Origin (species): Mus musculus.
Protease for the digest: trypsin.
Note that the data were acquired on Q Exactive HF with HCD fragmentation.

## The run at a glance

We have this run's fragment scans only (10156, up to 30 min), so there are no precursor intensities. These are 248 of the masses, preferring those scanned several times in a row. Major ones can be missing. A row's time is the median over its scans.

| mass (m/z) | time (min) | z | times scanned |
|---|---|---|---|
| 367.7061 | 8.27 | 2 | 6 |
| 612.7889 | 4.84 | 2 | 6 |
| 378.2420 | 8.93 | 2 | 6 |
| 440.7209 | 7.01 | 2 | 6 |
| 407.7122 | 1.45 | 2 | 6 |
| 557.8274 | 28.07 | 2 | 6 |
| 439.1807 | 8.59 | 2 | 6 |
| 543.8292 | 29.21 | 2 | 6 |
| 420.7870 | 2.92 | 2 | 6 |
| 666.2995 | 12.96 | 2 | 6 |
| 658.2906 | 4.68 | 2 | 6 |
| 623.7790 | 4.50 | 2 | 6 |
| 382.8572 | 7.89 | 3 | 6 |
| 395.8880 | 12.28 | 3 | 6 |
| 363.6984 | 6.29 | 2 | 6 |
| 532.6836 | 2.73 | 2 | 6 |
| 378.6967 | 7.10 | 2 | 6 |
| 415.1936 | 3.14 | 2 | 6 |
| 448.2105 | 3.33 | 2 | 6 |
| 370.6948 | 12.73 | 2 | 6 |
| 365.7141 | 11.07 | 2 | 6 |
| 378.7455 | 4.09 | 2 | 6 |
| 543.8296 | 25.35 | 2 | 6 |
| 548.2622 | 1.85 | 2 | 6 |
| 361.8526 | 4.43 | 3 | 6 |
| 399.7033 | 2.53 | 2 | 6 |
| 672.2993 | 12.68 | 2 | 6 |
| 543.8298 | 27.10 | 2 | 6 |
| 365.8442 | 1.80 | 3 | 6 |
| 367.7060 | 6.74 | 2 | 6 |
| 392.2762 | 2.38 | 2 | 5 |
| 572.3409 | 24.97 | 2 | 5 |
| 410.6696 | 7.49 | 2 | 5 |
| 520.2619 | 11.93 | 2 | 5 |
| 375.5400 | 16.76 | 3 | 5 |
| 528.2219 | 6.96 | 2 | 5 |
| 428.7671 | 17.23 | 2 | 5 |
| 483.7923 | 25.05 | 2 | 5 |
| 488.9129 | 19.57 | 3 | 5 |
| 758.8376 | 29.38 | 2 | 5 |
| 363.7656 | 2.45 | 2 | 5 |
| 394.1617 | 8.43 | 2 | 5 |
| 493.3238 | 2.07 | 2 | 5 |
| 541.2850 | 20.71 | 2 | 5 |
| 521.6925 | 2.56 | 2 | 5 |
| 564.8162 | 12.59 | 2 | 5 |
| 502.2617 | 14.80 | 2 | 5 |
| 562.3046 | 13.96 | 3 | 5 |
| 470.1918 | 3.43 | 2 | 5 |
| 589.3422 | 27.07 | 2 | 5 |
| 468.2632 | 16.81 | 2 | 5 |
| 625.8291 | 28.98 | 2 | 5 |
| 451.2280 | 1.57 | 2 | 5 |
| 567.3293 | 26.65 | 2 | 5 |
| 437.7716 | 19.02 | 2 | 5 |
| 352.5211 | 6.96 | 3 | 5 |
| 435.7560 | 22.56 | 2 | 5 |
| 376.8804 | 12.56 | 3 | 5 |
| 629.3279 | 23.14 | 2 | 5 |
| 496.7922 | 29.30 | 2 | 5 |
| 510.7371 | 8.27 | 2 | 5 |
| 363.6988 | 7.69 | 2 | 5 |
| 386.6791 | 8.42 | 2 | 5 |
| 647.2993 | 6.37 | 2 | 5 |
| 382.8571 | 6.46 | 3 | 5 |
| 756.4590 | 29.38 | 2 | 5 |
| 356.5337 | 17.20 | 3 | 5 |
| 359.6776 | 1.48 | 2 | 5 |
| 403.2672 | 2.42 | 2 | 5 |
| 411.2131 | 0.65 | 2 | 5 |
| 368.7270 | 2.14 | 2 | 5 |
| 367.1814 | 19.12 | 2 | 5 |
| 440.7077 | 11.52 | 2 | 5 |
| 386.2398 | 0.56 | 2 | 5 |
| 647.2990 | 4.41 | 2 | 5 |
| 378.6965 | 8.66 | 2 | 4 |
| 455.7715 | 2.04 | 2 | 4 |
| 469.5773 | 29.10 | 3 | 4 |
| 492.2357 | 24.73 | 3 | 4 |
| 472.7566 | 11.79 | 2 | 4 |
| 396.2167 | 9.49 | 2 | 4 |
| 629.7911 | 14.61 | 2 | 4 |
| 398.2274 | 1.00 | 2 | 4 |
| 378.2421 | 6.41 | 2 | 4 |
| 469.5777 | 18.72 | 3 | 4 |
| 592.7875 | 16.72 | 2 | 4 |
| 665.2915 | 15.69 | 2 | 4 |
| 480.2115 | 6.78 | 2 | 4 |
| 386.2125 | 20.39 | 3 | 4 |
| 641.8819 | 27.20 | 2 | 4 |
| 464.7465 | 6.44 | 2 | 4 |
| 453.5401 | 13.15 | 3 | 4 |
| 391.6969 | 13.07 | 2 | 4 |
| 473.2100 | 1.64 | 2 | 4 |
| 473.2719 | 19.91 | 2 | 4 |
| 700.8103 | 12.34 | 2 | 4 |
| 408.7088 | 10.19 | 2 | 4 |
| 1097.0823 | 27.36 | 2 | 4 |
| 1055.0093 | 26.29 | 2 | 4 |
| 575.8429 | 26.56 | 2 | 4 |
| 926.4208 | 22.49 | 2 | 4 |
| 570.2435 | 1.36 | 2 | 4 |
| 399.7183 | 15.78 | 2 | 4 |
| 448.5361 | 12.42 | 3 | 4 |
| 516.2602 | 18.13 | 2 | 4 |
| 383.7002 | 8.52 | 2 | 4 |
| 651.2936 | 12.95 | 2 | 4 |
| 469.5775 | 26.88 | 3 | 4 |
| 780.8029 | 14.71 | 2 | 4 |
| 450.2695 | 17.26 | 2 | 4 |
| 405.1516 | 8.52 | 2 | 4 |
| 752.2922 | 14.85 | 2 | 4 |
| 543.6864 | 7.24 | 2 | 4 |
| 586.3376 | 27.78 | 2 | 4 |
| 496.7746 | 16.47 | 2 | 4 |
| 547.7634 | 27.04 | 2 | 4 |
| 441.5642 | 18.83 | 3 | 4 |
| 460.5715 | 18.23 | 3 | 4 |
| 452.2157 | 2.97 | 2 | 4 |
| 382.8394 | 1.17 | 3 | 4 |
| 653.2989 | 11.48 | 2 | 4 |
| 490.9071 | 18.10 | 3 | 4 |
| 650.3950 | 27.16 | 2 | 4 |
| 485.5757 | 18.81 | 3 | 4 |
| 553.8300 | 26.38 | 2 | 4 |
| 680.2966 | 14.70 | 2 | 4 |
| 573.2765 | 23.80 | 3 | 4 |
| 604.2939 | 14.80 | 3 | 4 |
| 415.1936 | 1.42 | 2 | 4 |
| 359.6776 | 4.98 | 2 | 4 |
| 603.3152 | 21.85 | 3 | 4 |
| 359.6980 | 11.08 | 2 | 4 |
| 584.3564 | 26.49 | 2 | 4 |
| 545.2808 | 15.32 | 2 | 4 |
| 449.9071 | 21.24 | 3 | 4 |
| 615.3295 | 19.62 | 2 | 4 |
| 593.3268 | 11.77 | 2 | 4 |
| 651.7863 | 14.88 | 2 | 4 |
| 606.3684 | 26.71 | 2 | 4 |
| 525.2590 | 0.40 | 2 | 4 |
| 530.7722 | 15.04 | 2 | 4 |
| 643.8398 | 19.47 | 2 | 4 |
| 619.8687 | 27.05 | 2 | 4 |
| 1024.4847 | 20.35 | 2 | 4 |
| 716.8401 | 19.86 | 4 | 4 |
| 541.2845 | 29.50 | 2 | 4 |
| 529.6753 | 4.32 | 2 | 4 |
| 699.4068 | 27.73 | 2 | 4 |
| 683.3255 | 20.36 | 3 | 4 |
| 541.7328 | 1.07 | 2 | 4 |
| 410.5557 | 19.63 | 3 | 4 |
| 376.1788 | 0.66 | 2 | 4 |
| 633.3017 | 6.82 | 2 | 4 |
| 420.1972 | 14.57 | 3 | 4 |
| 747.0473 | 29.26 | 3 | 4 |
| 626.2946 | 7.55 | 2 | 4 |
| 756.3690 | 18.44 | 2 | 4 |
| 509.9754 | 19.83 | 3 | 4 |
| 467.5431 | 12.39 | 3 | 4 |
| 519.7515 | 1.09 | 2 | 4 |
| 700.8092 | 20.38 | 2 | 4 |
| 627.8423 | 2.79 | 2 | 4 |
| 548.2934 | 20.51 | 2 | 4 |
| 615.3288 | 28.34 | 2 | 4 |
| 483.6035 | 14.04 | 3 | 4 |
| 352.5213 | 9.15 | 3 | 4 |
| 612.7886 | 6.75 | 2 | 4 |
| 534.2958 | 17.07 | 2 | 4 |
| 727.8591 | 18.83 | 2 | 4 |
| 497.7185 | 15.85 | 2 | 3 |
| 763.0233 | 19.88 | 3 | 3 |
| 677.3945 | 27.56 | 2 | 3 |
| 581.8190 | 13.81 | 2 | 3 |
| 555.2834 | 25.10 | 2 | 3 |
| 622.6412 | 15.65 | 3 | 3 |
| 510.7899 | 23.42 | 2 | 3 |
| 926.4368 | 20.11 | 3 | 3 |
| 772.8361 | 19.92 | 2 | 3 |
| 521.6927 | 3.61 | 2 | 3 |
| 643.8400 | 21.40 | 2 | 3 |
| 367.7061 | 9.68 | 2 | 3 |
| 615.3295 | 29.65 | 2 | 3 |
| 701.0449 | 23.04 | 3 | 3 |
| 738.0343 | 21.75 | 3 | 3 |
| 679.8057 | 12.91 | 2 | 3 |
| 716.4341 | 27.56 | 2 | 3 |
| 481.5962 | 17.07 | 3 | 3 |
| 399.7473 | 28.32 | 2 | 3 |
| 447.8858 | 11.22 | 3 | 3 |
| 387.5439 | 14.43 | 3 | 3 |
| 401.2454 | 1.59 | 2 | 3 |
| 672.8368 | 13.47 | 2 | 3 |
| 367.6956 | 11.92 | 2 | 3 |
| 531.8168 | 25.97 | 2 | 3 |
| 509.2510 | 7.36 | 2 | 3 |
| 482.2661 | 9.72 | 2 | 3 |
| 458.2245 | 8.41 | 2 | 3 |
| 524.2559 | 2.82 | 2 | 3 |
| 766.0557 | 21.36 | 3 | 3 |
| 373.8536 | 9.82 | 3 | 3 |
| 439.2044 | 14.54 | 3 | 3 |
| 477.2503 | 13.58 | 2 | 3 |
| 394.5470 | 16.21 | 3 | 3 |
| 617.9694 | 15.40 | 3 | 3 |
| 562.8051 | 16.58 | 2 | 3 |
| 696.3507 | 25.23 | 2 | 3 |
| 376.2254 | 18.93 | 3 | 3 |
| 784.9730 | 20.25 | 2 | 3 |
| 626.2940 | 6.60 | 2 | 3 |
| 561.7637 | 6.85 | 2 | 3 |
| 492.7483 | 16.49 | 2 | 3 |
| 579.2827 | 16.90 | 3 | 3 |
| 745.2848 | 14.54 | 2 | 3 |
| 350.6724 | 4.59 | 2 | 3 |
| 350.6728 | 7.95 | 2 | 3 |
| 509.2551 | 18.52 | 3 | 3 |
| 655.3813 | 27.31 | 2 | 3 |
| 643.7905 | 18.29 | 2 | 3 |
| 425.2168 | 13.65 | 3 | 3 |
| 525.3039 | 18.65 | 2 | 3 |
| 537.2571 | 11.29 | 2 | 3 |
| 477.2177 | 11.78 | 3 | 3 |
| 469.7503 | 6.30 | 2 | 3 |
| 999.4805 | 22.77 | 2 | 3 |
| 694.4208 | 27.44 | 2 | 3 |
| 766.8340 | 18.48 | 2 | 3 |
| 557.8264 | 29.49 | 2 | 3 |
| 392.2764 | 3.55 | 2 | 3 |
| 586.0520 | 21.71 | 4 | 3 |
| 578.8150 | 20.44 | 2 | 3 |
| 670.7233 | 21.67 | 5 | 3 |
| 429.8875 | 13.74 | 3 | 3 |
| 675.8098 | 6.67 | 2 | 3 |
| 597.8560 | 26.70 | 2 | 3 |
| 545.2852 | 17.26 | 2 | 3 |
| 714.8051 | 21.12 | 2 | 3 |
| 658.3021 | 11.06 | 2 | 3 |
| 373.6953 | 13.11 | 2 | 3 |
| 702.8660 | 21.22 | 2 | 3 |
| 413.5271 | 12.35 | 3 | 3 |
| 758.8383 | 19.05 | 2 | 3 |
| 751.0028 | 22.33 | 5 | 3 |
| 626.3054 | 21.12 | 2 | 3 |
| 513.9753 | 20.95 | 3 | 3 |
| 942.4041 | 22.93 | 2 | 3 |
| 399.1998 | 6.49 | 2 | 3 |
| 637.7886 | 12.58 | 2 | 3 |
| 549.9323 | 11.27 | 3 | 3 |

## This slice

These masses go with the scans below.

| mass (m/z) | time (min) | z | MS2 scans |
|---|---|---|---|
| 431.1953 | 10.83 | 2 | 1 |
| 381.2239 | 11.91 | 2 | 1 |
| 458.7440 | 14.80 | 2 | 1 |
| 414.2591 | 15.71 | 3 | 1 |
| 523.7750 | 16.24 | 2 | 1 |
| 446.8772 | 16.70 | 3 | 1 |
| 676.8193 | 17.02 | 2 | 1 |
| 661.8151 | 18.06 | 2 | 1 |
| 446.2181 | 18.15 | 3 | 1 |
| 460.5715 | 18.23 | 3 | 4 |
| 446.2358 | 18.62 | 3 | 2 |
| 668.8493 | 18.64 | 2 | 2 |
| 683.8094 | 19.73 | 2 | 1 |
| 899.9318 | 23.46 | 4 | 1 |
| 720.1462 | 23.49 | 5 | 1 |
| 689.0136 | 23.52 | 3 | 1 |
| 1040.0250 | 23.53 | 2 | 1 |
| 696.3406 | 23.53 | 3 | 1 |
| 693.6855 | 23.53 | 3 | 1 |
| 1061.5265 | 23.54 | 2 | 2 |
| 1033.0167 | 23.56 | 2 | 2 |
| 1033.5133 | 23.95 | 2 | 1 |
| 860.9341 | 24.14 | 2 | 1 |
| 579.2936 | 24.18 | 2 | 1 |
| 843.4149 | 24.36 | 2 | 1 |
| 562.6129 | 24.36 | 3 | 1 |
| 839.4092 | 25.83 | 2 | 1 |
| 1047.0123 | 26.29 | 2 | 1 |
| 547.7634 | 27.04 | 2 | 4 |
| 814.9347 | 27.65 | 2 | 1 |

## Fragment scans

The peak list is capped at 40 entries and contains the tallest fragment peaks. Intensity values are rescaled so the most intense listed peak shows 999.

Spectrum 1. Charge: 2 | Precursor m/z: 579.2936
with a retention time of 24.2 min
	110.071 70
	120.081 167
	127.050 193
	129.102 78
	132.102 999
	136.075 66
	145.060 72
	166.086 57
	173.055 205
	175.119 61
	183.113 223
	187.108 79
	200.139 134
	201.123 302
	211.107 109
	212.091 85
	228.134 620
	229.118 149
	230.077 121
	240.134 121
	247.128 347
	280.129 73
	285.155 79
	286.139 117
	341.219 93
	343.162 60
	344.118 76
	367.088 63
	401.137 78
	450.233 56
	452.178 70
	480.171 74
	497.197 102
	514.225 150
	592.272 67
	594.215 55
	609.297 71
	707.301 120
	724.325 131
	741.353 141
Candidate peptides:
- LNLGNNDLGDL - firm, 99%
Interpreted peaks: 132.102 -> y1 | 145.060 -> internal-GD-CO | 173.055 -> internal-GD | 200.139 -> a2 | 211.107 -> b2-NH3 | 228.134 -> b2 | 229.118 -> y2-H2O | 230.077 -> internal-ND | 247.128 -> y2 | 285.155 -> internal-NLG | 286.139 -> y3-H2O | 341.219 -> b3 | 343.162 -> internal-NDL | 344.118 -> internal-NND | 609.297 -> b6-NH3 | 724.325 -> b7-NH3 | 741.353 -> b7

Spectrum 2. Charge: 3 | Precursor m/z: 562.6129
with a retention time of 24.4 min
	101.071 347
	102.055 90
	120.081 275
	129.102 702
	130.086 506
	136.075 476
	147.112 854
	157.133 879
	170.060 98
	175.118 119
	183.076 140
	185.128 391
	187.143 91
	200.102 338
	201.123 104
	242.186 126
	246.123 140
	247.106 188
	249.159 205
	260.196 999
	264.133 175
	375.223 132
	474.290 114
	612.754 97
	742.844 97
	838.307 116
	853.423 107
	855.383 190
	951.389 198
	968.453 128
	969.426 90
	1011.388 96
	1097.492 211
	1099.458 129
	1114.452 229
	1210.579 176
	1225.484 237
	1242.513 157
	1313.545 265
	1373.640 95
Candidate peptides:
- LAQYLEDLEDVDLK plus a sodium ion in place of a proton (+21.982 Da), site not determined - good, 90%
Interpreted peaks: 101.071 -> immonium Q | 102.055 -> immonium E | 129.102 -> y1-H2O | 130.086 -> y1-NH3 | 136.075 -> immonium Y | 147.112 -> y1 | 157.133 -> a2 | 185.128 -> b2 | 200.102 -> internal-AQ | 242.186 -> y2-H2O | 260.196 -> y2 | 375.223 -> y3 | 474.290 -> y4 | 742.844 -> y12-NH3++ | 855.383 -> b7 | 1210.579 -> y10 | 1373.640 -> y11

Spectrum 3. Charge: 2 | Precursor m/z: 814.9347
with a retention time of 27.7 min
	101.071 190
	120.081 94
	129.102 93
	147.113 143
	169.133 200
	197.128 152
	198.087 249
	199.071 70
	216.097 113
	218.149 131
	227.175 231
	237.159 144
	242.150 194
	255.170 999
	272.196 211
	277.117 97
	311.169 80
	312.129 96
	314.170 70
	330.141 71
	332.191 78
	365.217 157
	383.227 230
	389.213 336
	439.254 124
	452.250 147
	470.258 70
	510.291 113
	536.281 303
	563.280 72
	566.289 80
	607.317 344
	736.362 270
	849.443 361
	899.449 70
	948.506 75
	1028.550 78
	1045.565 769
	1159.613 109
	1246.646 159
Candidate peptides:
- (fo)-LLQSNPVLEAFGNAK - fair, 80%
Interpreted peaks: 101.071 -> immonium Q | 120.081 -> immonium F | 129.102 -> y1-H2O | 147.113 -> y1 | 169.133 -> internal-PV-CO | 197.128 -> internal-PV | 198.087 -> internal-QS-H2O | 216.097 -> internal-QS | 218.149 -> y2 | 227.175 -> a2 | 237.159 -> b2-H2O | 242.150 -> internal-LQ | 255.170 -> b2 | 311.169 -> internal-NPV | 312.129 -> internal-QSN-H2O | 314.170 -> internal-LEA | 330.141 -> internal-QSN | 332.191 -> y3 | 365.217 -> b3-H2O | 383.227 -> b3 | 389.213 -> y4 | 439.254 -> internal-PVLE | 452.250 -> b4-H2O | 470.258 -> b4 | 510.291 -> internal-PVLEA | 536.281 -> y5 | 566.289 -> b5-H2O | 607.317 -> y6 | 736.362 -> y7 | 849.443 -> y8 | 948.506 -> y9 | 1045.565 -> y10 | 1159.613 -> y11 | 1246.646 -> y12

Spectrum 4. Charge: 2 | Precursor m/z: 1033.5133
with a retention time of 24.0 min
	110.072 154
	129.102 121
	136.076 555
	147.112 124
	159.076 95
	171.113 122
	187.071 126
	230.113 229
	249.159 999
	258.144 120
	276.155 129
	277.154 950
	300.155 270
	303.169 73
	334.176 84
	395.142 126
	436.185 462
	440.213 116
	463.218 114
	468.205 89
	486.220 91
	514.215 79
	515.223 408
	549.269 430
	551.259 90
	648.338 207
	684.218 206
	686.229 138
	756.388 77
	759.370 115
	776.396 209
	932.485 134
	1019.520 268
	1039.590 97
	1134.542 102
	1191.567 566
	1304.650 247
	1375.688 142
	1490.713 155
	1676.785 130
Candidate peptides:
- LYIGEN(deam)ALGDSGVQVLC(cam)EK - good, 95%
Interpreted peaks: 129.102 -> y1-H2O | 136.076 -> immonium Y | 147.112 -> y1 | 159.076 -> internal-GE-CO | 171.113 -> internal-IG | 187.071 -> internal-GE | 249.159 -> a2 | 258.144 -> y2-H2O | 276.155 -> y2 | 277.154 -> b2 | 300.155 -> internal-IGE | 334.176 -> internal-YIG | 436.185 -> y3 | 463.218 -> internal-YIGE | 549.269 -> y4 | 648.338 -> y5 | 759.370 -> y6-NH3 | 776.396 -> y6 | 1019.520 -> y9 | 1304.650 -> y12 | 1375.688 -> y13 | 1490.713 -> y14 | 1676.785 -> y16

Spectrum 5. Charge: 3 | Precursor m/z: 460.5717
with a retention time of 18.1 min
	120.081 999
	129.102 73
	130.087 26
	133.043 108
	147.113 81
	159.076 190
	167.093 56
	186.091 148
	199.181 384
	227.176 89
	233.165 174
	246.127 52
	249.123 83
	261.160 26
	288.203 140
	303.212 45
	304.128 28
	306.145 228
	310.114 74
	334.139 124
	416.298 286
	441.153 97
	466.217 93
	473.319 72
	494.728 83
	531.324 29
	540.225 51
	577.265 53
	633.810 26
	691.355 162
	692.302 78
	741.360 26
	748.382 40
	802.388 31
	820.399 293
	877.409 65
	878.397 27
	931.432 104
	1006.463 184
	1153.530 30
Candidate peptides:
- ILFE(cam)EC(cam)DLRK - fair, 75%
Interpreted peaks: 120.081 -> immonium F | 129.102 -> y1-H2O | 130.087 -> y1-NH3 | 133.043 -> immonium C(cam) | 147.113 -> y1 | 199.181 -> a2 | 227.176 -> b2 | 233.165 -> internal-LF-CO | 261.160 -> internal-LF | 303.212 -> y2 | 306.145 -> internal-FE(cam)-CO | 334.139 -> internal-FE(cam) | 416.298 -> y3 | 494.728 -> y7-H2O++ | 531.324 -> y4 | 577.265 -> y8++ | 633.810 -> y9++ | 691.355 -> y5 | 802.388 -> y6-H2O | 820.399 -> y6 | 1006.463 -> y7 | 1153.530 -> y8

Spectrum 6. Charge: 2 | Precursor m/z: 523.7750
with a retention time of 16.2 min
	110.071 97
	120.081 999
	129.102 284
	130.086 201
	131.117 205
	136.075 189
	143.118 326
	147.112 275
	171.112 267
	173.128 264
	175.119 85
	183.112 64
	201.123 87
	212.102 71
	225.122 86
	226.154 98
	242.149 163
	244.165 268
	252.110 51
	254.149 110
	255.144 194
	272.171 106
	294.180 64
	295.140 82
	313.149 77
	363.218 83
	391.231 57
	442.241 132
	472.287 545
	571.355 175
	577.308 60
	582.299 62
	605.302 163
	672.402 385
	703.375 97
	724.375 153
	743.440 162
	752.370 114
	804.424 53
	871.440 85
Candidate peptides:
- LGFFHNSPK - firm, 99%
Interpreted peaks: 110.071 -> immonium H | 120.081 -> immonium F | 129.102 -> y1-H2O | 130.086 -> y1-NH3 | 143.118 -> a2 | 147.112 -> y1 | 171.112 -> b2 | 226.154 -> y2-H2O | 244.165 -> y2 | 582.299 -> y5

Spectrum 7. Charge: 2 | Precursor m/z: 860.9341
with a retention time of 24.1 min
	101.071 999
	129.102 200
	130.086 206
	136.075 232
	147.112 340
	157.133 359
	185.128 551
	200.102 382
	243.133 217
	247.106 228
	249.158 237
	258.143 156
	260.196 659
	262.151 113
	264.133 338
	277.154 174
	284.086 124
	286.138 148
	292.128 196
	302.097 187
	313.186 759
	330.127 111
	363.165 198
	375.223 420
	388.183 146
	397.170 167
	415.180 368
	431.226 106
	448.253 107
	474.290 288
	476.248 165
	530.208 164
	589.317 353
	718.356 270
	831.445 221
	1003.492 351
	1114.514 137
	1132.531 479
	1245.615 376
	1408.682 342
Against scan 2, this peptide measures about 35.04 Da heavier. Recurring here: that scan's b2, y1, y2, y3 and y4. Moved by the same mass: scan 2's y10 to 1245.615, y11 to 1408.682.
Candidate peptides:
- LAQYLED(cam)LEDVDLK - fair, 75%
Interpreted peaks: 101.071 -> immonium Q | 129.102 -> y1-H2O | 130.086 -> y1-NH3 | 136.075 -> immonium Y | 147.112 -> y1 | 157.133 -> a2 | 185.128 -> b2 | 200.102 -> internal-AQ | 243.133 -> internal-LE | 249.158 -> internal-YL-CO | 258.143 -> internal-D(cam)L-CO | 260.196 -> y2 | 264.133 -> internal-QY-CO | 277.154 -> internal-YL | 284.086 -> internal-ED(cam)-H2O | 286.138 -> internal-D(cam)L | 292.128 -> internal-QY | 302.097 -> internal-ED(cam) | 313.186 -> b3 | 330.127 -> internal-DVD | 363.165 -> internal-AQY | 375.223 -> y3 | 397.170 -> internal-LED(cam)-H2O | 415.180 -> internal-LED(cam) | 448.253 -> a4 | 474.290 -> y4 | 476.248 -> b4 | 530.208 -> internal-D(cam)LED | 589.317 -> y5 | 718.356 -> y6 | 831.445 -> y7 | 1114.514 -> y9-H2O | 1245.615 -> y10 | 1408.682 -> y11

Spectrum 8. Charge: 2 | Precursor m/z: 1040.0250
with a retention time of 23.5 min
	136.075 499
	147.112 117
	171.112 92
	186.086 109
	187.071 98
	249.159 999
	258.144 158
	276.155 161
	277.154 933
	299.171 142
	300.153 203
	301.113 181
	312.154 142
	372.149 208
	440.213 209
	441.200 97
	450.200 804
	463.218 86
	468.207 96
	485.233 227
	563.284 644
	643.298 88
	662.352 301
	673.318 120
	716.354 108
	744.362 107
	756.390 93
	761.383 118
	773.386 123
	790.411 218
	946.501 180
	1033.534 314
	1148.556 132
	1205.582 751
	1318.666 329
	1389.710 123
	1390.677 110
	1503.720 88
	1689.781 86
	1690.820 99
Relative to scan 4, this peptide measures about 13.02 Da heavier. Recurring here: that scan's b2, y1 and y2.
Candidate peptides:
- LYIGENALGDSGVQVLC(pam)EK - good, 90%
Interpreted peaks: 136.075 -> immonium Y | 147.112 -> y1 | 171.112 -> internal-IG | 186.086 -> internal-NA | 187.071 -> internal-GE | 249.159 -> a2 | 258.144 -> y2-H2O | 276.155 -> y2 | 277.154 -> b2 | 299.171 -> internal-NAL | 300.153 -> internal-IGE | 301.113 -> internal-GEN | 372.149 -> internal-GENA | 450.200 -> y3 | 463.218 -> internal-YIGE | 563.284 -> y4 | 662.352 -> y5 | 673.318 -> b6-NH3 | 744.362 -> b7-NH3 | 761.383 -> b7 | 773.386 -> y6-NH3 | 790.411 -> y6 | 946.501 -> y8 | 1033.534 -> y9 | 1148.556 -> y10 | 1205.582 -> y11 | 1318.666 -> y12 | 1389.710 -> y13

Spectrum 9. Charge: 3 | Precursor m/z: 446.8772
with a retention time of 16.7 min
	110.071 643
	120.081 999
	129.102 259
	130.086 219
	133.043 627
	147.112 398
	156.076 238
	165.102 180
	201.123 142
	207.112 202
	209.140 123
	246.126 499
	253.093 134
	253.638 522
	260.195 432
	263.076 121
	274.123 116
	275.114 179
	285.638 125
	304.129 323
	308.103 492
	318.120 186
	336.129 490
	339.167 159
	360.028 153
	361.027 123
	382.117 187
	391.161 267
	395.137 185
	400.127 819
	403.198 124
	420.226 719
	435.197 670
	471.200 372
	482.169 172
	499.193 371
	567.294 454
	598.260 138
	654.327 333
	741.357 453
Candidate peptides:
- M(ox)DHVVSSFC(cam)IK - firm, 98%
Interpreted peaks: 110.071 -> immonium H | 120.081 -> immonium F | 129.102 -> y1-H2O | 130.086 -> y1-NH3 | 133.043 -> immonium C(cam) | 147.112 -> y1 | 246.126 -> internal-C(cam)I-CO | 253.093 -> internal-DH | 260.195 -> y2 | 274.123 -> internal-C(cam)I | 308.103 -> internal-FC(cam) | 336.129 -> b3-CH4SO | 382.117 -> b3-H2O | 395.137 -> internal-SFC(cam) | 400.127 -> b3 | 403.198 -> y3-NH3 | 420.226 -> y3 | 435.197 -> b4-CH4SO | 471.200 -> a4 | 482.169 -> internal-SSFC(cam) | 499.193 -> b4 | 567.294 -> y4 | 598.260 -> b5 | 654.327 -> y5 | 741.357 -> y6

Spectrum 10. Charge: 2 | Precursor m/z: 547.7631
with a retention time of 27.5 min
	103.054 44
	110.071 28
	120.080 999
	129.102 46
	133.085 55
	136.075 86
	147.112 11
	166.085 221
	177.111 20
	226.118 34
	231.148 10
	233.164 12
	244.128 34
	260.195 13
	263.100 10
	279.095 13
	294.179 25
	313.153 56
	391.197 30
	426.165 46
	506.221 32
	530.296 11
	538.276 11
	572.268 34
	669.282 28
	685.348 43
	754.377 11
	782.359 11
Candidate peptides:
- DKFDYLFF - firm, 99%
Interpreted peaks: 120.080 -> immonium F | 136.075 -> immonium Y | 166.085 -> y1 | 226.118 -> b2-H2O | 244.128 -> b2 | 263.100 -> internal-FD | 279.095 -> internal-DY | 313.153 -> y2 | 391.197 -> b3 | 426.165 -> internal-FDY | 506.221 -> b4 | 669.282 -> b5 | 754.377 -> a6 | 782.359 -> b6

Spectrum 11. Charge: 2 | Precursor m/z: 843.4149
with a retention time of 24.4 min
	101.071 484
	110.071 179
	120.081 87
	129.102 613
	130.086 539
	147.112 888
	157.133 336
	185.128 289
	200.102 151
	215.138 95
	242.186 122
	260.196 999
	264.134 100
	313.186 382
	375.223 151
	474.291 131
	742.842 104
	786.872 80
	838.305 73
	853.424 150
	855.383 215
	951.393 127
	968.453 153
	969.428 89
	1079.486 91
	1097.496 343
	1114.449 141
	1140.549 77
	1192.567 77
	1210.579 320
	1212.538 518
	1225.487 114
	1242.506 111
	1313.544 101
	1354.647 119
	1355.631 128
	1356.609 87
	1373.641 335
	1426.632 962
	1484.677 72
The same neutral mass as scan 2, in a different charge state and at about the same time. Recurring here: scan 2's b2, b7, y1, y2, y3, y4, y10 and y11.
Candidate peptides:
- LAQYLEDLEDVDLK and a sodium ion in place of a proton (+21.982 Da), position not fixed by the fragments - good, 90%
Interpreted peaks: 101.071 -> immonium Q | 129.102 -> y1-H2O | 130.086 -> y1-NH3 | 147.112 -> y1 | 157.133 -> a2 | 185.128 -> b2 | 200.102 -> internal-AQ | 242.186 -> y2-H2O | 260.196 -> y2 | 313.186 -> b3 | 375.223 -> y3 | 474.291 -> y4 | 742.842 -> y12-NH3++ | 786.872 -> y13++ | 855.383 -> b7 | 1192.567 -> y10-H2O | 1210.579 -> y10 | 1212.538 -> b10 | 1355.631 -> y11-H2O | 1356.609 -> y11-NH3 | 1373.641 -> y11 | 1426.632 -> b12 | 1484.677 -> y12-NH3

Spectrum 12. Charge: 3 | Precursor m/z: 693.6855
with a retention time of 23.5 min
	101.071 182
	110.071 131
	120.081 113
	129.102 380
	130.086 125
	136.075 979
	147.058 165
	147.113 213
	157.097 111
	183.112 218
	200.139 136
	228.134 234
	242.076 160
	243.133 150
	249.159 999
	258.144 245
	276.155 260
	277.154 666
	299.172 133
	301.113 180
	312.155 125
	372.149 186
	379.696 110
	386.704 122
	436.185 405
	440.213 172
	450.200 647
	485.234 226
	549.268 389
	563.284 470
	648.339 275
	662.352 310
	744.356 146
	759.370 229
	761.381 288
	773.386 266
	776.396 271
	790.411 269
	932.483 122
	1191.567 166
Candidate peptides:
- LYIGENALGDSGVQVLC(pam)EK - tentative, 40%
Interpreted peaks: 101.071 -> immonium Q | 129.102 -> y1-H2O | 130.086 -> y1-NH3 | 136.075 -> immonium Y | 147.113 -> y1 | 157.097 -> internal-GV | 200.139 -> internal-VQ-CO | 228.134 -> internal-VQ | 249.159 -> a2 | 258.144 -> y2-H2O | 276.155 -> y2 | 277.154 -> b2 | 299.172 -> internal-NAL | 301.113 -> internal-GEN | 372.149 -> internal-GENA | 386.704 -> y6-H2O++ | 450.200 -> y3 | 563.284 -> y4 | 662.352 -> y5 | 744.356 -> b7-NH3 | 761.381 -> b7 | 773.386 -> y6-NH3 | 790.411 -> y6

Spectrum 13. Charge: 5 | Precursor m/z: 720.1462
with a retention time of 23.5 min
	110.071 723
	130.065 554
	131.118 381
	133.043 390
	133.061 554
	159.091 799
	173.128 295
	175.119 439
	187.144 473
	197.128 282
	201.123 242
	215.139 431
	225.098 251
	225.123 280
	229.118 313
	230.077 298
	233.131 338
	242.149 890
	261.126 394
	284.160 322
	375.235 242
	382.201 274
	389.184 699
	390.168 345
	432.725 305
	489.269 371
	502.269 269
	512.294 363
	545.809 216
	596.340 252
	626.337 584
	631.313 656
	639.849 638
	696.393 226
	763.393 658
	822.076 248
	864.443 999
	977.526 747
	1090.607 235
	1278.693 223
Candidate peptides:
- LQM(ox)LELDNC(cam)SLTSHSC(cam)WNLSTILTHNHSLR - firm, 99%
Interpreted peaks: 110.071 -> immonium H | 133.043 -> immonium C(cam) | 159.091 -> immonium W | 173.128 -> internal-SL-CO | 175.119 -> y1 | 187.144 -> internal-LT-CO | 197.128 -> internal-LT-H2O | 201.123 -> internal-SL | 215.139 -> internal-LT | 225.098 -> internal-SH | 225.123 -> b2-NH3 | 229.118 -> internal-LD | 230.077 -> internal-DN | 233.131 -> internal-M(ox)L-CO | 242.149 -> b2 | 261.126 -> internal-M(ox)L | 375.235 -> y3 | 382.201 -> y6++ | 389.184 -> b3 | 390.168 -> internal-M(ox)LE | 432.725 -> y7++ | 489.269 -> y8++ | 502.269 -> b4 | 512.294 -> y4 | 545.809 -> y9++ | 626.337 -> y5 | 631.313 -> b5 | 639.849 -> y11++ | 696.393 -> y12++ | 763.393 -> y6 | 822.076 -> y21+++ | 864.443 -> y7 | 977.526 -> y8 | 1090.607 -> y9 | 1278.693 -> y11

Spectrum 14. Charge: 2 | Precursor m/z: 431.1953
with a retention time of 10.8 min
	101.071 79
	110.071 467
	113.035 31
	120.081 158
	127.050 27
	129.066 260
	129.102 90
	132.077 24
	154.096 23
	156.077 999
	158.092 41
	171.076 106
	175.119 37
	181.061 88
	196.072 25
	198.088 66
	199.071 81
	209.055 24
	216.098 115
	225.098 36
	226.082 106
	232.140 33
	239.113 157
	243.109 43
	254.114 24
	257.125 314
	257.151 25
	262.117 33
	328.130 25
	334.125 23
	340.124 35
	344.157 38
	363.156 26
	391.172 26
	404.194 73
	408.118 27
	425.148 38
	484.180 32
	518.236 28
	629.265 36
Candidate peptides:
- TNQNFTH - firm, 98%
Interpreted peaks: 101.071 -> immonium Q | 110.071 -> immonium H | 120.081 -> immonium F | 156.077 -> y1 | 198.088 -> b2-H2O | 199.071 -> b2-NH3 | 216.098 -> b2 | 239.113 -> y2-H2O | 243.109 -> internal-NQ | 257.125 -> y2 | 262.117 -> internal-NF | 344.157 -> b3 | 404.194 -> y3 | 518.236 -> y4 | 629.265 -> y5-NH3

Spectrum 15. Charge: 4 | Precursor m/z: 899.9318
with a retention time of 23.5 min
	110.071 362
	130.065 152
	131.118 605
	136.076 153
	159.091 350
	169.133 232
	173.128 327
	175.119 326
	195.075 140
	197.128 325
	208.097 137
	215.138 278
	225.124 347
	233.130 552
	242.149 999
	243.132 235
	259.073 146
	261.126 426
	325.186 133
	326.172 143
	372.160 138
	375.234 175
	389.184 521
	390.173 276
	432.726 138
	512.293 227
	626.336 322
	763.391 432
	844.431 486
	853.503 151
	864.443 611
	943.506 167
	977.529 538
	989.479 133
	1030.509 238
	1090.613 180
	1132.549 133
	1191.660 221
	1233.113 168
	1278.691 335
The same neutral mass as scan 13, at another charge and at about the same time. Shared peaks include that scan's y4, y5, y6, y7, y7++, y8, y9 and y11.
Candidate peptides:
- LQM(ox)LELDNC(cam)SLTSHSC(cam)WNLSTILTHNHSLR - good, 90%
Interpreted peaks: 110.071 -> immonium H | 159.091 -> immonium W | 175.119 -> y1 | 197.128 -> internal-LT-H2O | 215.138 -> internal-LT | 225.124 -> b2-NH3 | 233.130 -> internal-M(ox)L-CO | 242.149 -> b2 | 243.132 -> internal-LE | 261.126 -> internal-M(ox)L | 325.186 -> b3-CH4SO | 372.160 -> b3-NH3 | 375.234 -> y3 | 389.184 -> b3 | 432.726 -> y7++ | 512.293 -> y4 | 626.336 -> y5 | 763.391 -> y6 | 864.443 -> y7 | 977.529 -> y8 | 989.479 -> y25+++ | 1090.613 -> y9 | 1132.549 -> y19++ | 1191.660 -> y10 | 1278.691 -> y11

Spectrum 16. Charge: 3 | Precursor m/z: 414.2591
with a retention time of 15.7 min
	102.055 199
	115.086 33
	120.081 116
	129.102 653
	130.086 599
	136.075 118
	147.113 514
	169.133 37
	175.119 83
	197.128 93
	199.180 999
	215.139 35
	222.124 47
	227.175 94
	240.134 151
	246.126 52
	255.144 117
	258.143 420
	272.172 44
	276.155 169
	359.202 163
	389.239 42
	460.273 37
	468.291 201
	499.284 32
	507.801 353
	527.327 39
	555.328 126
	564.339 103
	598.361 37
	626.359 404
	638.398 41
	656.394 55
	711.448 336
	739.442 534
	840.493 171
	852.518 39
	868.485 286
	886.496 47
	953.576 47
Candidate peptides:
- LITTRPVALEK - firm, 99%
Interpreted peaks: 102.055 -> immonium E | 129.102 -> y1-H2O | 130.086 -> y1-NH3 | 147.113 -> y1 | 169.133 -> internal-PV-CO | 197.128 -> internal-PV | 199.180 -> a2 | 215.139 -> internal-IT | 227.175 -> b2 | 258.143 -> y2-H2O | 276.155 -> y2 | 359.202 -> internal-TTR | 389.239 -> y3 | 460.273 -> y4 | 499.284 -> y9-NH3++ | 507.801 -> y9++ | 555.328 -> y10-H2O++ | 564.339 -> y10++ | 638.398 -> y6-H2O | 656.394 -> y6 | 852.518 -> b8

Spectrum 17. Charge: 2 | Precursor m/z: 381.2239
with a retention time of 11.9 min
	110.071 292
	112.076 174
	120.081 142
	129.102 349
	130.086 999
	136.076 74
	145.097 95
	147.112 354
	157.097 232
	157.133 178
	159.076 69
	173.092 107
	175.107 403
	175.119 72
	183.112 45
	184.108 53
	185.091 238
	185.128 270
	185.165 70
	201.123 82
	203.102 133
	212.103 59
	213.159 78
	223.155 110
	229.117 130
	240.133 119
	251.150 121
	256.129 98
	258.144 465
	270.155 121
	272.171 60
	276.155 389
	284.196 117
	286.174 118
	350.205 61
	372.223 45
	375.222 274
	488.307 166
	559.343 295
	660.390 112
Candidate peptides:
- TTALLDK - firm, 99%
Interpreted peaks: 129.102 -> y1-H2O | 130.086 -> y1-NH3 | 145.097 -> internal-TA-CO | 147.112 -> y1 | 157.133 -> internal-AL-CO | 173.092 -> internal-TA | 175.107 -> a2 | 185.091 -> b2-H2O | 185.128 -> internal-AL | 201.123 -> internal-LD-CO | 203.102 -> b2 | 229.117 -> internal-LD | 256.129 -> b3-H2O | 286.174 -> internal-TAL | 375.222 -> y3 | 488.307 -> y4 | 559.343 -> y5 | 660.390 -> y6

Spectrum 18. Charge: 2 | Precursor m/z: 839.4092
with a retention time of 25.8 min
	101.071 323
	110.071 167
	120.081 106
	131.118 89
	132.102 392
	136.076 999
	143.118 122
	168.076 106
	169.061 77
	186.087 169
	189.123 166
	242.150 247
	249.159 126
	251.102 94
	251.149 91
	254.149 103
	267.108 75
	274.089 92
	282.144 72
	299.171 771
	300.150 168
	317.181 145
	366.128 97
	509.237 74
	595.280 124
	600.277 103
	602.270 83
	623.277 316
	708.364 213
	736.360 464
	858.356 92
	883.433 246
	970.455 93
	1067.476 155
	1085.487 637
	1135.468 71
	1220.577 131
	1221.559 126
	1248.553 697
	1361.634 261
Candidate peptides:
- GGIEEHLFSDYLQGL - firm, 99%
Interpreted peaks: 101.071 -> immonium Q | 110.071 -> immonium H | 120.081 -> immonium F | 132.102 -> y1 | 136.076 -> immonium Y | 186.087 -> internal-QG | 189.123 -> y2 | 242.150 -> internal-LQ | 251.149 -> internal-HL | 267.108 -> internal-EH | 299.171 -> y3-H2O | 317.181 -> y3 | 366.128 -> internal-SDY | 509.237 -> internal-IEEH | 595.280 -> a6 | 623.277 -> b6 | 708.364 -> a7 | 736.360 -> b7 | 883.433 -> b8 | 970.455 -> b9 | 1067.476 -> b10-H2O | 1085.487 -> b10 | 1248.553 -> b11 | 1361.634 -> b12

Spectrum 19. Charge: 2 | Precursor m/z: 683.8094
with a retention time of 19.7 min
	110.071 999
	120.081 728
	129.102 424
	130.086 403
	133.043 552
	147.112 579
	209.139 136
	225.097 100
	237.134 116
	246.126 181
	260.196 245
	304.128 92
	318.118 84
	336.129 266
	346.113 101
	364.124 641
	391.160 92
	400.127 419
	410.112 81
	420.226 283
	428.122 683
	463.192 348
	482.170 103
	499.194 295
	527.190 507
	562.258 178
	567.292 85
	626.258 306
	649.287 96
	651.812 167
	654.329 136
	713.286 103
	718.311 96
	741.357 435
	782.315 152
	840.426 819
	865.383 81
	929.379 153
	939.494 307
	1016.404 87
Compared with scan 9, this peptide measures about 27.99 Da heavier. The peaks in common include that scan's y1, y2, y3, y4, y5 and y6. Moved by the same mass: scan 9's b3 to 428.122, b4 to 527.190, b5 to 626.258.
Candidate peptides:
- (fo)-M(ox)DHVVSSFC(cam)IK - fair, 80%
Interpreted peaks: 110.071 -> immonium H | 120.081 -> immonium F | 129.102 -> y1-H2O | 130.086 -> y1-NH3 | 133.043 -> immonium C(cam) | 147.112 -> y1 | 209.139 -> internal-HV-CO | 237.134 -> internal-HV | 260.196 -> y2 | 364.124 -> b3-CH4SO | 400.127 -> a3 | 410.112 -> b3-H2O | 420.226 -> y3 | 428.122 -> b3 | 463.192 -> b4-CH4SO | 482.170 -> internal-SSFC(cam) | 499.194 -> a4 | 527.190 -> b4 | 562.258 -> b5-CH4SO | 567.292 -> y4 | 626.258 -> b5 | 651.812 -> parent-CH4SO++ | 654.329 -> y5 | 713.286 -> b6 | 741.357 -> y6 | 782.315 -> b7-H2O | 840.426 -> y7 | 929.379 -> b8-H2O | 939.494 -> y8

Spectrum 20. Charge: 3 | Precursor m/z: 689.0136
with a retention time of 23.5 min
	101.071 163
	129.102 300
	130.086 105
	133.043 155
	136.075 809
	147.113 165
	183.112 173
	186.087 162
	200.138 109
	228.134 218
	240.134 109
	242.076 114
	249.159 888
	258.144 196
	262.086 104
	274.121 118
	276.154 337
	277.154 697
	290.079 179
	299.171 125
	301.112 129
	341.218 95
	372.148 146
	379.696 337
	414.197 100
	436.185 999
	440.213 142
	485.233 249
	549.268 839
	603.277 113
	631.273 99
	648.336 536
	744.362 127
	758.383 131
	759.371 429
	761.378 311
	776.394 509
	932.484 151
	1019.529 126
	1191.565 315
Against scan 4, the neutral mass is about 0.99 Da lighter. The peaks in common include that scan's b2, y1, y2, y3, y4, y5 and y6.
Candidate peptides:
- LYIGENALGDSGVQVLC(cam)EK - firm, 99%
Interpreted peaks: 101.071 -> immonium Q | 129.102 -> y1-H2O | 130.086 -> y1-NH3 | 133.043 -> immonium C(cam) | 136.075 -> immonium Y | 147.113 -> y1 | 186.087 -> internal-NA | 200.138 -> internal-VQ-CO | 228.134 -> internal-VQ | 249.159 -> a2 | 258.144 -> y2-H2O | 262.086 -> internal-C(cam)E-CO | 274.121 -> internal-LC(cam) | 276.154 -> y2 | 277.154 -> b2 | 290.079 -> internal-C(cam)E | 299.171 -> internal-NAL | 301.112 -> internal-GEN | 341.218 -> internal-QVL | 372.148 -> internal-GENA | 379.696 -> y6-H2O++ | 414.197 -> internal-IGEN | 436.185 -> y3 | 549.268 -> y4 | 648.336 -> y5 | 758.383 -> y6-H2O | 759.371 -> y6-NH3 | 761.378 -> b7 | 776.394 -> y6 | 932.484 -> y8 | 1191.565 -> y11

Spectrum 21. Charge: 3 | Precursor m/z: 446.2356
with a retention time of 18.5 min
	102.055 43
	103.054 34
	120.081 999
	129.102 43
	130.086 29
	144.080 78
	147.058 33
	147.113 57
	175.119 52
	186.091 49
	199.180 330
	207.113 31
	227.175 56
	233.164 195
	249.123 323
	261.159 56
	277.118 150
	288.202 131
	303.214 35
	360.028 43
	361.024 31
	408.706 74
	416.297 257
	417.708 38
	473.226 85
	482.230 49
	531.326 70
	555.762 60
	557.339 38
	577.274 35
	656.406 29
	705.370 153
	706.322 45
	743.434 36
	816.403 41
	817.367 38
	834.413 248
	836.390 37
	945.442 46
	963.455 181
Candidate peptides:
- ILFEEC(pam)DLRK - good, 90%
Interpreted peaks: 102.055 -> immonium E | 120.081 -> immonium F | 129.102 -> y1-H2O | 130.086 -> y1-NH3 | 147.113 -> y1 | 199.180 -> a2 | 227.175 -> b2 | 233.164 -> internal-LF-CO | 249.123 -> internal-FE-CO | 261.159 -> internal-LF | 277.118 -> internal-FE | 303.214 -> y2 | 408.706 -> y6-H2O++ | 416.297 -> y3 | 417.708 -> y6++ | 473.226 -> y7-H2O++ | 482.230 -> y7++ | 531.326 -> y4 | 555.762 -> y8++ | 705.370 -> y5 | 816.403 -> y6-H2O | 834.413 -> y6 | 945.442 -> y7-H2O | 963.455 -> y7

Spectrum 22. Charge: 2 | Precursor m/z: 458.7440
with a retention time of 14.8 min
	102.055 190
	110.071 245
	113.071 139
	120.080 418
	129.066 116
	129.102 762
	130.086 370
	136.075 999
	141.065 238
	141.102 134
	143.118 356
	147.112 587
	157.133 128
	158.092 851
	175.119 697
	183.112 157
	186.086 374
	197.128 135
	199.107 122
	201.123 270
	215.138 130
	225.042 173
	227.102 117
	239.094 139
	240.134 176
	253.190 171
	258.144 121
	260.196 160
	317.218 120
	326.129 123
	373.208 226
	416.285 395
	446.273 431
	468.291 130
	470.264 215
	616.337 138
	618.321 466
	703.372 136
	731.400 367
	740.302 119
Candidate peptides:
- NALGDTGLR - firm, 98%
Interpreted peaks: 158.092 -> a2 | 175.119 -> y1 | 186.086 -> b2 | 446.273 -> y4 | 618.321 -> y6 | 731.400 -> y7

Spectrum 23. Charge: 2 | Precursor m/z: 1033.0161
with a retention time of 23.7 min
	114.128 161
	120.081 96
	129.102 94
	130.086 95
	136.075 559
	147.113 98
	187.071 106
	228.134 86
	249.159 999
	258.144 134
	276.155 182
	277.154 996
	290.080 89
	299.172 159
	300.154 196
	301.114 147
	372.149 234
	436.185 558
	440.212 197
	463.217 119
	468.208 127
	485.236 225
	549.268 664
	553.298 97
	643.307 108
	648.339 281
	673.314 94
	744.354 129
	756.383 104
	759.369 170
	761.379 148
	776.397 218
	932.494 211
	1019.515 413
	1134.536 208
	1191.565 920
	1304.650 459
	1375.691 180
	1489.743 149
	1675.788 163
The same neutral mass as scan 20, at another charge and at about the same time. The peaks in common include scan 20's y1, y2, y3, y4, y5, y6, y8 and y11.
Candidate peptides:
- LYIGENALGDSGVQVLC(cam)EK - firm, 99%
Interpreted peaks: 129.102 -> y1-H2O | 130.086 -> y1-NH3 | 136.075 -> immonium Y | 147.113 -> y1 | 187.071 -> internal-GE | 228.134 -> internal-VQ | 249.159 -> a2 | 258.144 -> y2-H2O | 276.155 -> y2 | 277.154 -> b2 | 290.080 -> internal-C(cam)E | 299.172 -> internal-NAL | 300.154 -> internal-IGE | 301.114 -> internal-GEN | 372.149 -> internal-GENA | 436.185 -> y3 | 463.217 -> internal-YIGE | 549.268 -> y4 | 648.339 -> y5 | 673.314 -> b6-NH3 | 744.354 -> b7-NH3 | 759.369 -> y6-NH3 | 761.379 -> b7 | 776.397 -> y6 | 932.494 -> y8 | 1019.515 -> y9 | 1134.536 -> y10 | 1191.565 -> y11 | 1304.650 -> y12 | 1375.691 -> y13 | 1489.743 -> y14 | 1675.788 -> y16

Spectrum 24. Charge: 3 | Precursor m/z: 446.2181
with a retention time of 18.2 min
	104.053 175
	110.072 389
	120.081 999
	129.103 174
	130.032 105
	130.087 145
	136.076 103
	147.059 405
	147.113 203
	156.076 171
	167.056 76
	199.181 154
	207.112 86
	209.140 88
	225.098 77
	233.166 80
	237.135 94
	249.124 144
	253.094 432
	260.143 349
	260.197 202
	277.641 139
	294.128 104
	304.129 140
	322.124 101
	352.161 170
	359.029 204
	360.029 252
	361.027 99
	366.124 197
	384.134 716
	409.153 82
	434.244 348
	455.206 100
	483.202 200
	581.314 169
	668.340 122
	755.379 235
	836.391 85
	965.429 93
Candidate peptides:
- MDHVVSSFC(pam)IK - good, 90%
Interpreted peaks: 104.053 -> immonium M | 110.072 -> immonium H | 120.081 -> immonium F | 129.103 -> y1-H2O | 130.087 -> y1-NH3 | 147.113 -> y1 | 209.140 -> internal-HV-CO | 225.098 -> internal-DH-CO | 237.135 -> internal-HV | 253.094 -> internal-DH | 260.197 -> y2 | 294.128 -> internal-FC(pam)-CO | 322.124 -> internal-FC(pam) | 352.161 -> internal-DHV | 366.124 -> b3-H2O | 384.134 -> b3 | 409.153 -> internal-SFC(pam) | 434.244 -> y3 | 455.206 -> a4 | 483.202 -> b4 | 581.314 -> y4 | 668.340 -> y5 | 755.379 -> y6

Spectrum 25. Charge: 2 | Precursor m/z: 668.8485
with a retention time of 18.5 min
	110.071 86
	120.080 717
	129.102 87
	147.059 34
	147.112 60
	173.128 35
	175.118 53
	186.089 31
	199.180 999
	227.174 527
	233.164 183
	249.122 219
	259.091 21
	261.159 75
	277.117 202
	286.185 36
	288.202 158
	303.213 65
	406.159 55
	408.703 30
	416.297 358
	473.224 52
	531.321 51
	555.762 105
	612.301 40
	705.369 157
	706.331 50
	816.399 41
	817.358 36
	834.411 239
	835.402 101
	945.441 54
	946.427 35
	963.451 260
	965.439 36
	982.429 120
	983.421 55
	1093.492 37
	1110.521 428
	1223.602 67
Same neutral mass as scan 21, in a different charge state and at about the same time. Recurring here: scan 21's y1, y2, y3, y4, y5, y6, y7 and y8++.
Candidate peptides:
- ILFEEC(pam)DLRK - good, 90%
Interpreted peaks: 120.080 -> immonium F | 129.102 -> y1-H2O | 147.112 -> y1 | 199.180 -> a2 | 227.174 -> b2 | 233.164 -> internal-LF-CO | 249.122 -> internal-FE-CO | 259.091 -> internal-EE | 261.159 -> internal-LF | 277.117 -> internal-FE | 286.185 -> y2-NH3 | 303.213 -> y2 | 406.159 -> internal-FEE | 408.703 -> y6-H2O++ | 416.297 -> y3 | 473.224 -> y7-H2O++ | 531.321 -> y4 | 555.762 -> y8++ | 612.301 -> y9++ | 705.369 -> y5 | 816.399 -> y6-H2O | 834.411 -> y6 | 945.441 -> y7-H2O | 946.427 -> y7-NH3 | 963.451 -> y7 | 1093.492 -> y8-NH3 | 1110.521 -> y8 | 1223.602 -> y9

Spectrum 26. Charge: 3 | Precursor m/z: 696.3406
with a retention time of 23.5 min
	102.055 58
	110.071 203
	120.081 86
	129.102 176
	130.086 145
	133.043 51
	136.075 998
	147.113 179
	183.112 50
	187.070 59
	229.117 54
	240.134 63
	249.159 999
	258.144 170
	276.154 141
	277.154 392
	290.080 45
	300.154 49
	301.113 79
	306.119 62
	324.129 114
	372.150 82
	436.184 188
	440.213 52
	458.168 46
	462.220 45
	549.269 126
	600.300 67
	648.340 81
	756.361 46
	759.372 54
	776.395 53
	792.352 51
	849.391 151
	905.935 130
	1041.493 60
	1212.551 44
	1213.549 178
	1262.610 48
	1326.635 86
Relative to scan 20, this peptide measures about 21.98 Da heavier. Recurring here: scan 20's b2, y1, y2, y3, y4, y5 and y6. Moved by the same mass: that scan's y11 to 1213.549.
Candidate peptides:
- LYIGENALGDSGVQVLC(cam)EK + a sodium ion in place of a proton (+21.982 Da) (site open) - good, 90%
Interpreted peaks: 102.055 -> immonium E | 129.102 -> y1-H2O | 130.086 -> y1-NH3 | 133.043 -> immonium C(cam) | 136.075 -> immonium Y | 147.113 -> y1 | 187.070 -> internal-GE | 249.159 -> a2 | 258.144 -> y2-H2O | 276.154 -> y2 | 277.154 -> b2 | 290.080 -> internal-C(cam)E | 300.154 -> internal-IGE | 301.113 -> internal-GEN | 372.150 -> internal-GENA | 436.184 -> y3 | 549.269 -> y4 | 648.340 -> y5 | 756.361 -> y14++ | 759.372 -> y6-NH3 | 776.395 -> y6 | 849.391 -> y16++ | 905.935 -> y17++ | 1212.551 -> b12 | 1213.549 -> y11 | 1326.635 -> y12

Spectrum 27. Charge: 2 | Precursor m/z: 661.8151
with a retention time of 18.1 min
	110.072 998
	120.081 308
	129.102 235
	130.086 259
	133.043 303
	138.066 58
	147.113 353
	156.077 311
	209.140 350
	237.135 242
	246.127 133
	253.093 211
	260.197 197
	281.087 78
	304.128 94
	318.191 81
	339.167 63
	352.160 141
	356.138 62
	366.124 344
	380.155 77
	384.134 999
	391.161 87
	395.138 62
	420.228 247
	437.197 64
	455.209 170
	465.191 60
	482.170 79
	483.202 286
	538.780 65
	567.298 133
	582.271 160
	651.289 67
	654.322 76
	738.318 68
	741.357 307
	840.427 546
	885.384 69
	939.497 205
Relative to scan 24, the neutral mass is about 14.02 Da lighter. Shared peaks include scan 24's b3, b4, y1 and y2. Moved by the same mass: that scan's y3 to 420.228, y4 to 567.298, y5 to 654.322, y6 to 741.357.
Candidate peptides:
- MDHVVSSFC(cam)IK - firm, 99%
Interpreted peaks: 110.072 -> immonium H | 120.081 -> immonium F | 129.102 -> y1-H2O | 130.086 -> y1-NH3 | 133.043 -> immonium C(cam) | 147.113 -> y1 | 209.140 -> internal-HV-CO | 237.135 -> internal-HV | 253.093 -> internal-DH | 260.197 -> y2 | 352.160 -> internal-DHV | 356.138 -> a3 | 366.124 -> b3-H2O | 384.134 -> b3 | 395.138 -> internal-SFC(cam) | 420.228 -> y3 | 455.209 -> a4 | 465.191 -> b4-H2O | 482.170 -> internal-SSFC(cam) | 483.202 -> b4 | 538.780 -> y9++ | 567.298 -> y4 | 582.271 -> b5 | 651.289 -> b6-H2O | 654.322 -> y5 | 738.318 -> b7-H2O | 741.357 -> y6 | 840.427 -> y7 | 939.497 -> y8

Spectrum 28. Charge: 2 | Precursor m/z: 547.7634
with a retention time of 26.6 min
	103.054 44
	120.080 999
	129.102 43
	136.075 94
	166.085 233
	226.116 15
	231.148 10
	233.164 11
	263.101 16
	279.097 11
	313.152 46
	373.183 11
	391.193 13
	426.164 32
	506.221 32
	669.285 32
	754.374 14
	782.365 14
The same precursor as scan 10. Recurring here: that scan's b3, b4, b5, b6, y1 and y2.
Candidate peptides:
- DKFDYLFF - firm, 99%
Interpreted peaks: 120.080 -> immonium F | 136.075 -> immonium Y | 166.085 -> y1 | 226.116 -> b2-H2O | 263.101 -> internal-FD | 279.097 -> internal-DY | 313.152 -> y2 | 373.183 -> b3-H2O | 391.193 -> b3 | 426.164 -> internal-FDY | 506.221 -> b4 | 669.285 -> b5 | 754.374 -> a6 | 782.365 -> b6

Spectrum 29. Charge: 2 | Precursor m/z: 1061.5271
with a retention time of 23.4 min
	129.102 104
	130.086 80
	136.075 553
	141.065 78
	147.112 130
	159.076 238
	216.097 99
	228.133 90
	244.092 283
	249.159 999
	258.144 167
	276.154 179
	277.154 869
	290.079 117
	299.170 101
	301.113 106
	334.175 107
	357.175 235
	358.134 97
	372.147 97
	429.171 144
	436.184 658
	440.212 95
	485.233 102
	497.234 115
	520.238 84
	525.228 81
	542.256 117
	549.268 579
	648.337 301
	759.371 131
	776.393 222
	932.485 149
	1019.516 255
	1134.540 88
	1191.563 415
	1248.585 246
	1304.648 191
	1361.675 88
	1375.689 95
Compared with scan 20, this peptide measures about 57.02 Da heavier. Shared peaks include scan 20's y1, y2, y3, y4, y5, y6, y8 and y11.
Candidate peptides:
- LYIGE(cam)NALGDSGVQVLC(cam)EK - fair, 70%
Interpreted peaks: 129.102 -> y1-H2O | 130.086 -> y1-NH3 | 136.075 -> immonium Y | 147.112 -> y1 | 216.097 -> internal-GE(cam)-CO | 228.133 -> internal-VQ | 244.092 -> internal-GE(cam) | 249.159 -> a2 | 258.144 -> y2-H2O | 276.154 -> y2 | 277.154 -> b2 | 290.079 -> internal-C(cam)E | 299.170 -> internal-NAL | 301.113 -> internal-E(cam)N | 334.175 -> internal-YIG | 357.175 -> internal-IGE(cam) | 358.134 -> internal-GE(cam)N | 372.147 -> internal-E(cam)NA | 429.171 -> internal-GE(cam)NA | 436.184 -> y3 | 485.233 -> internal-E(cam)NAL | 520.238 -> internal-YIGE(cam) | 549.268 -> y4 | 648.337 -> y5 | 759.371 -> y6-NH3 | 776.393 -> y6 | 932.485 -> y8 | 1019.516 -> y9 | 1134.540 -> y10 | 1191.563 -> y11 | 1304.648 -> y12 | 1375.689 -> y13

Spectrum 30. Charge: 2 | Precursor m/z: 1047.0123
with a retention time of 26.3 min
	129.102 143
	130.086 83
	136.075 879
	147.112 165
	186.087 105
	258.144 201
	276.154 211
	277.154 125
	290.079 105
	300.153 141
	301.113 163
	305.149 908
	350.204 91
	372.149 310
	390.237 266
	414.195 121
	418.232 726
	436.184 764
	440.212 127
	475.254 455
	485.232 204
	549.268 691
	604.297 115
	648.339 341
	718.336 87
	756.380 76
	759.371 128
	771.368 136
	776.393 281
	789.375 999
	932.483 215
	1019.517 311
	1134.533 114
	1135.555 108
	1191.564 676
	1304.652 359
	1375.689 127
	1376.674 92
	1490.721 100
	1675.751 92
Relative to scan 20, the neutral mass is about 27.99 Da heavier. The peaks in common include that scan's y1, y2, y3, y4, y5, y6, y8 and y11. Shifted by that mass: that scan's b2 to 305.149, b7 to 789.375.
Candidate peptides:
- (fo)-LYIGENALGDSGVQVLC(cam)EK - good, 90%
Interpreted peaks: 129.102 -> y1-H2O | 130.086 -> y1-NH3 | 136.075 -> immonium Y | 147.112 -> y1 | 186.087 -> internal-NA | 258.144 -> y2-H2O | 276.154 -> y2 | 277.154 -> a2 | 290.079 -> internal-C(cam)E | 300.153 -> internal-IGE | 301.113 -> internal-GEN | 305.149 -> b2 | 372.149 -> internal-GENA | 390.237 -> a3 | 414.195 -> internal-IGEN | 418.232 -> b3 | 436.184 -> y3 | 475.254 -> b4 | 549.268 -> y4 | 604.297 -> b5 | 648.339 -> y5 | 718.336 -> b6 | 759.371 -> y6-NH3 | 771.368 -> b7-H2O | 776.393 -> y6 | 789.375 -> b7 | 932.483 -> y8 | 1019.517 -> y9 | 1134.533 -> y10 | 1191.564 -> y11 | 1304.652 -> y12 | 1375.689 -> y13

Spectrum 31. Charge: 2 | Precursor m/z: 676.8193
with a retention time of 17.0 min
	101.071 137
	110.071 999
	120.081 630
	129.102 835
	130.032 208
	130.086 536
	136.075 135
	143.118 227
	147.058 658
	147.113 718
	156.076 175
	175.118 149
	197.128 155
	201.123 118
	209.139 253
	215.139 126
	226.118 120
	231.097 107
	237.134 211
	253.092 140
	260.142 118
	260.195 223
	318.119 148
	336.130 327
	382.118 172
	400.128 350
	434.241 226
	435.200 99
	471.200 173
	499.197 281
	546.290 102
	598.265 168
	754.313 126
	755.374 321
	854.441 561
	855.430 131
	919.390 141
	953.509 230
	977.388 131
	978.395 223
Compared with scan 9, the neutral mass is about 14.01 Da heavier. Shared peaks include scan 9's b3, b4, b5, y1 and y2. Shifted by that mass: scan 9's y3 to 434.241, y6 to 755.374.
Candidate peptides:
- M(ox)DHVVSSFC(pam)IK - good, 85%
Interpreted peaks: 110.071 -> immonium H | 120.081 -> immonium F | 129.102 -> y1-H2O | 130.086 -> y1-NH3 | 147.113 -> y1 | 209.139 -> internal-HV-CO | 237.134 -> internal-HV | 253.092 -> internal-DH | 260.195 -> y2 | 336.130 -> b3-CH4SO | 382.118 -> b3-H2O | 400.128 -> b3 | 434.241 -> y3 | 435.200 -> b4-CH4SO | 471.200 -> a4 | 499.197 -> b4 | 598.265 -> b5 | 754.313 -> b7-H2O | 755.374 -> y6 | 854.441 -> y7 | 919.390 -> b8 | 953.509 -> y8

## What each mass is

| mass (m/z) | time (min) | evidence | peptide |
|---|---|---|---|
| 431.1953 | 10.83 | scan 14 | TNQNFTH |
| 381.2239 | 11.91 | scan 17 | TTALLDK |
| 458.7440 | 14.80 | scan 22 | NALGDTGLR |
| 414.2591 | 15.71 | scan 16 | LITTRPVALEK |
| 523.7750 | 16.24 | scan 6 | LGFFHNSPK |
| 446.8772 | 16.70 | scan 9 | M(ox)DHVVSSFC(cam)IK |
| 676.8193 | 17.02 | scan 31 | M(ox)DHVVSSFC(pam)IK |
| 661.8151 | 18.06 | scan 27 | MDHVVSSFC(cam)IK |
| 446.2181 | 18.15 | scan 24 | MDHVVSSFC(pam)IK |
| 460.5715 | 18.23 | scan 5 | ILFE(cam)EC(cam)DLRK (uncertain) |
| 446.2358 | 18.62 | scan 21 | ILFEEC(pam)DLRK |
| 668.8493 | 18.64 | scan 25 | ILFEEC(pam)DLRK |
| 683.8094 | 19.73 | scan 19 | (fo)-M(ox)DHVVSSFC(cam)IK (uncertain) |
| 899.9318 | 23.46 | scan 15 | LQM(ox)LELDNC(cam)SLTSHSC(cam)WNLSTILTHNHSLR |
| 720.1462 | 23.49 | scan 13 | LQM(ox)LELDNC(cam)SLTSHSC(cam)WNLSTILTHNHSLR |
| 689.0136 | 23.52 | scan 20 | LYIGENALGDSGVQVLC(cam)EK |
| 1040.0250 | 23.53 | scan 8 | LYIGENALGDSGVQVLC(pam)EK |
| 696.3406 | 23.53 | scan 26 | LYIGENALGDSGVQVLC(cam)EK, carrying a sodium ion in place of a proton (+21.982 Da) at an undetermined site |
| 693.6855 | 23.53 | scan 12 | LYIGENALGDSGVQVLC(pam)EK (only a guess) |
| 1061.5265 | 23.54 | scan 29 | LYIGE(cam)NALGDSGVQVLC(cam)EK (uncertain) |
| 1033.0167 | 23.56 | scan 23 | LYIGENALGDSGVQVLC(cam)EK |
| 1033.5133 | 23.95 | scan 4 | LYIGEN(deam)ALGDSGVQVLC(cam)EK |
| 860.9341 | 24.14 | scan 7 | LAQYLED(cam)LEDVDLK (uncertain) |
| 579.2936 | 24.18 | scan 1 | LNLGNNDLGDL |
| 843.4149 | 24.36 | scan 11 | LAQYLEDLEDVDLK and a sodium ion in place of a proton (+21.982 Da), position not fixed by the fragments |
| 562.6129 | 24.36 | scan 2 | LAQYLEDLEDVDLK, carrying a sodium ion in place of a proton (+21.982 Da) at an undetermined site |
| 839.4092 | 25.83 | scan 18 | GGIEEHLFSDYLQGL |
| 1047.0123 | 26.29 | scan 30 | (fo)-LYIGENALGDSGVQVLC(cam)EK |
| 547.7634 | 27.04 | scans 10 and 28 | DKFDYLFF |
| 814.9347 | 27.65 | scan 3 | (fo)-LLQSNPVLEAFGNAK (uncertain) |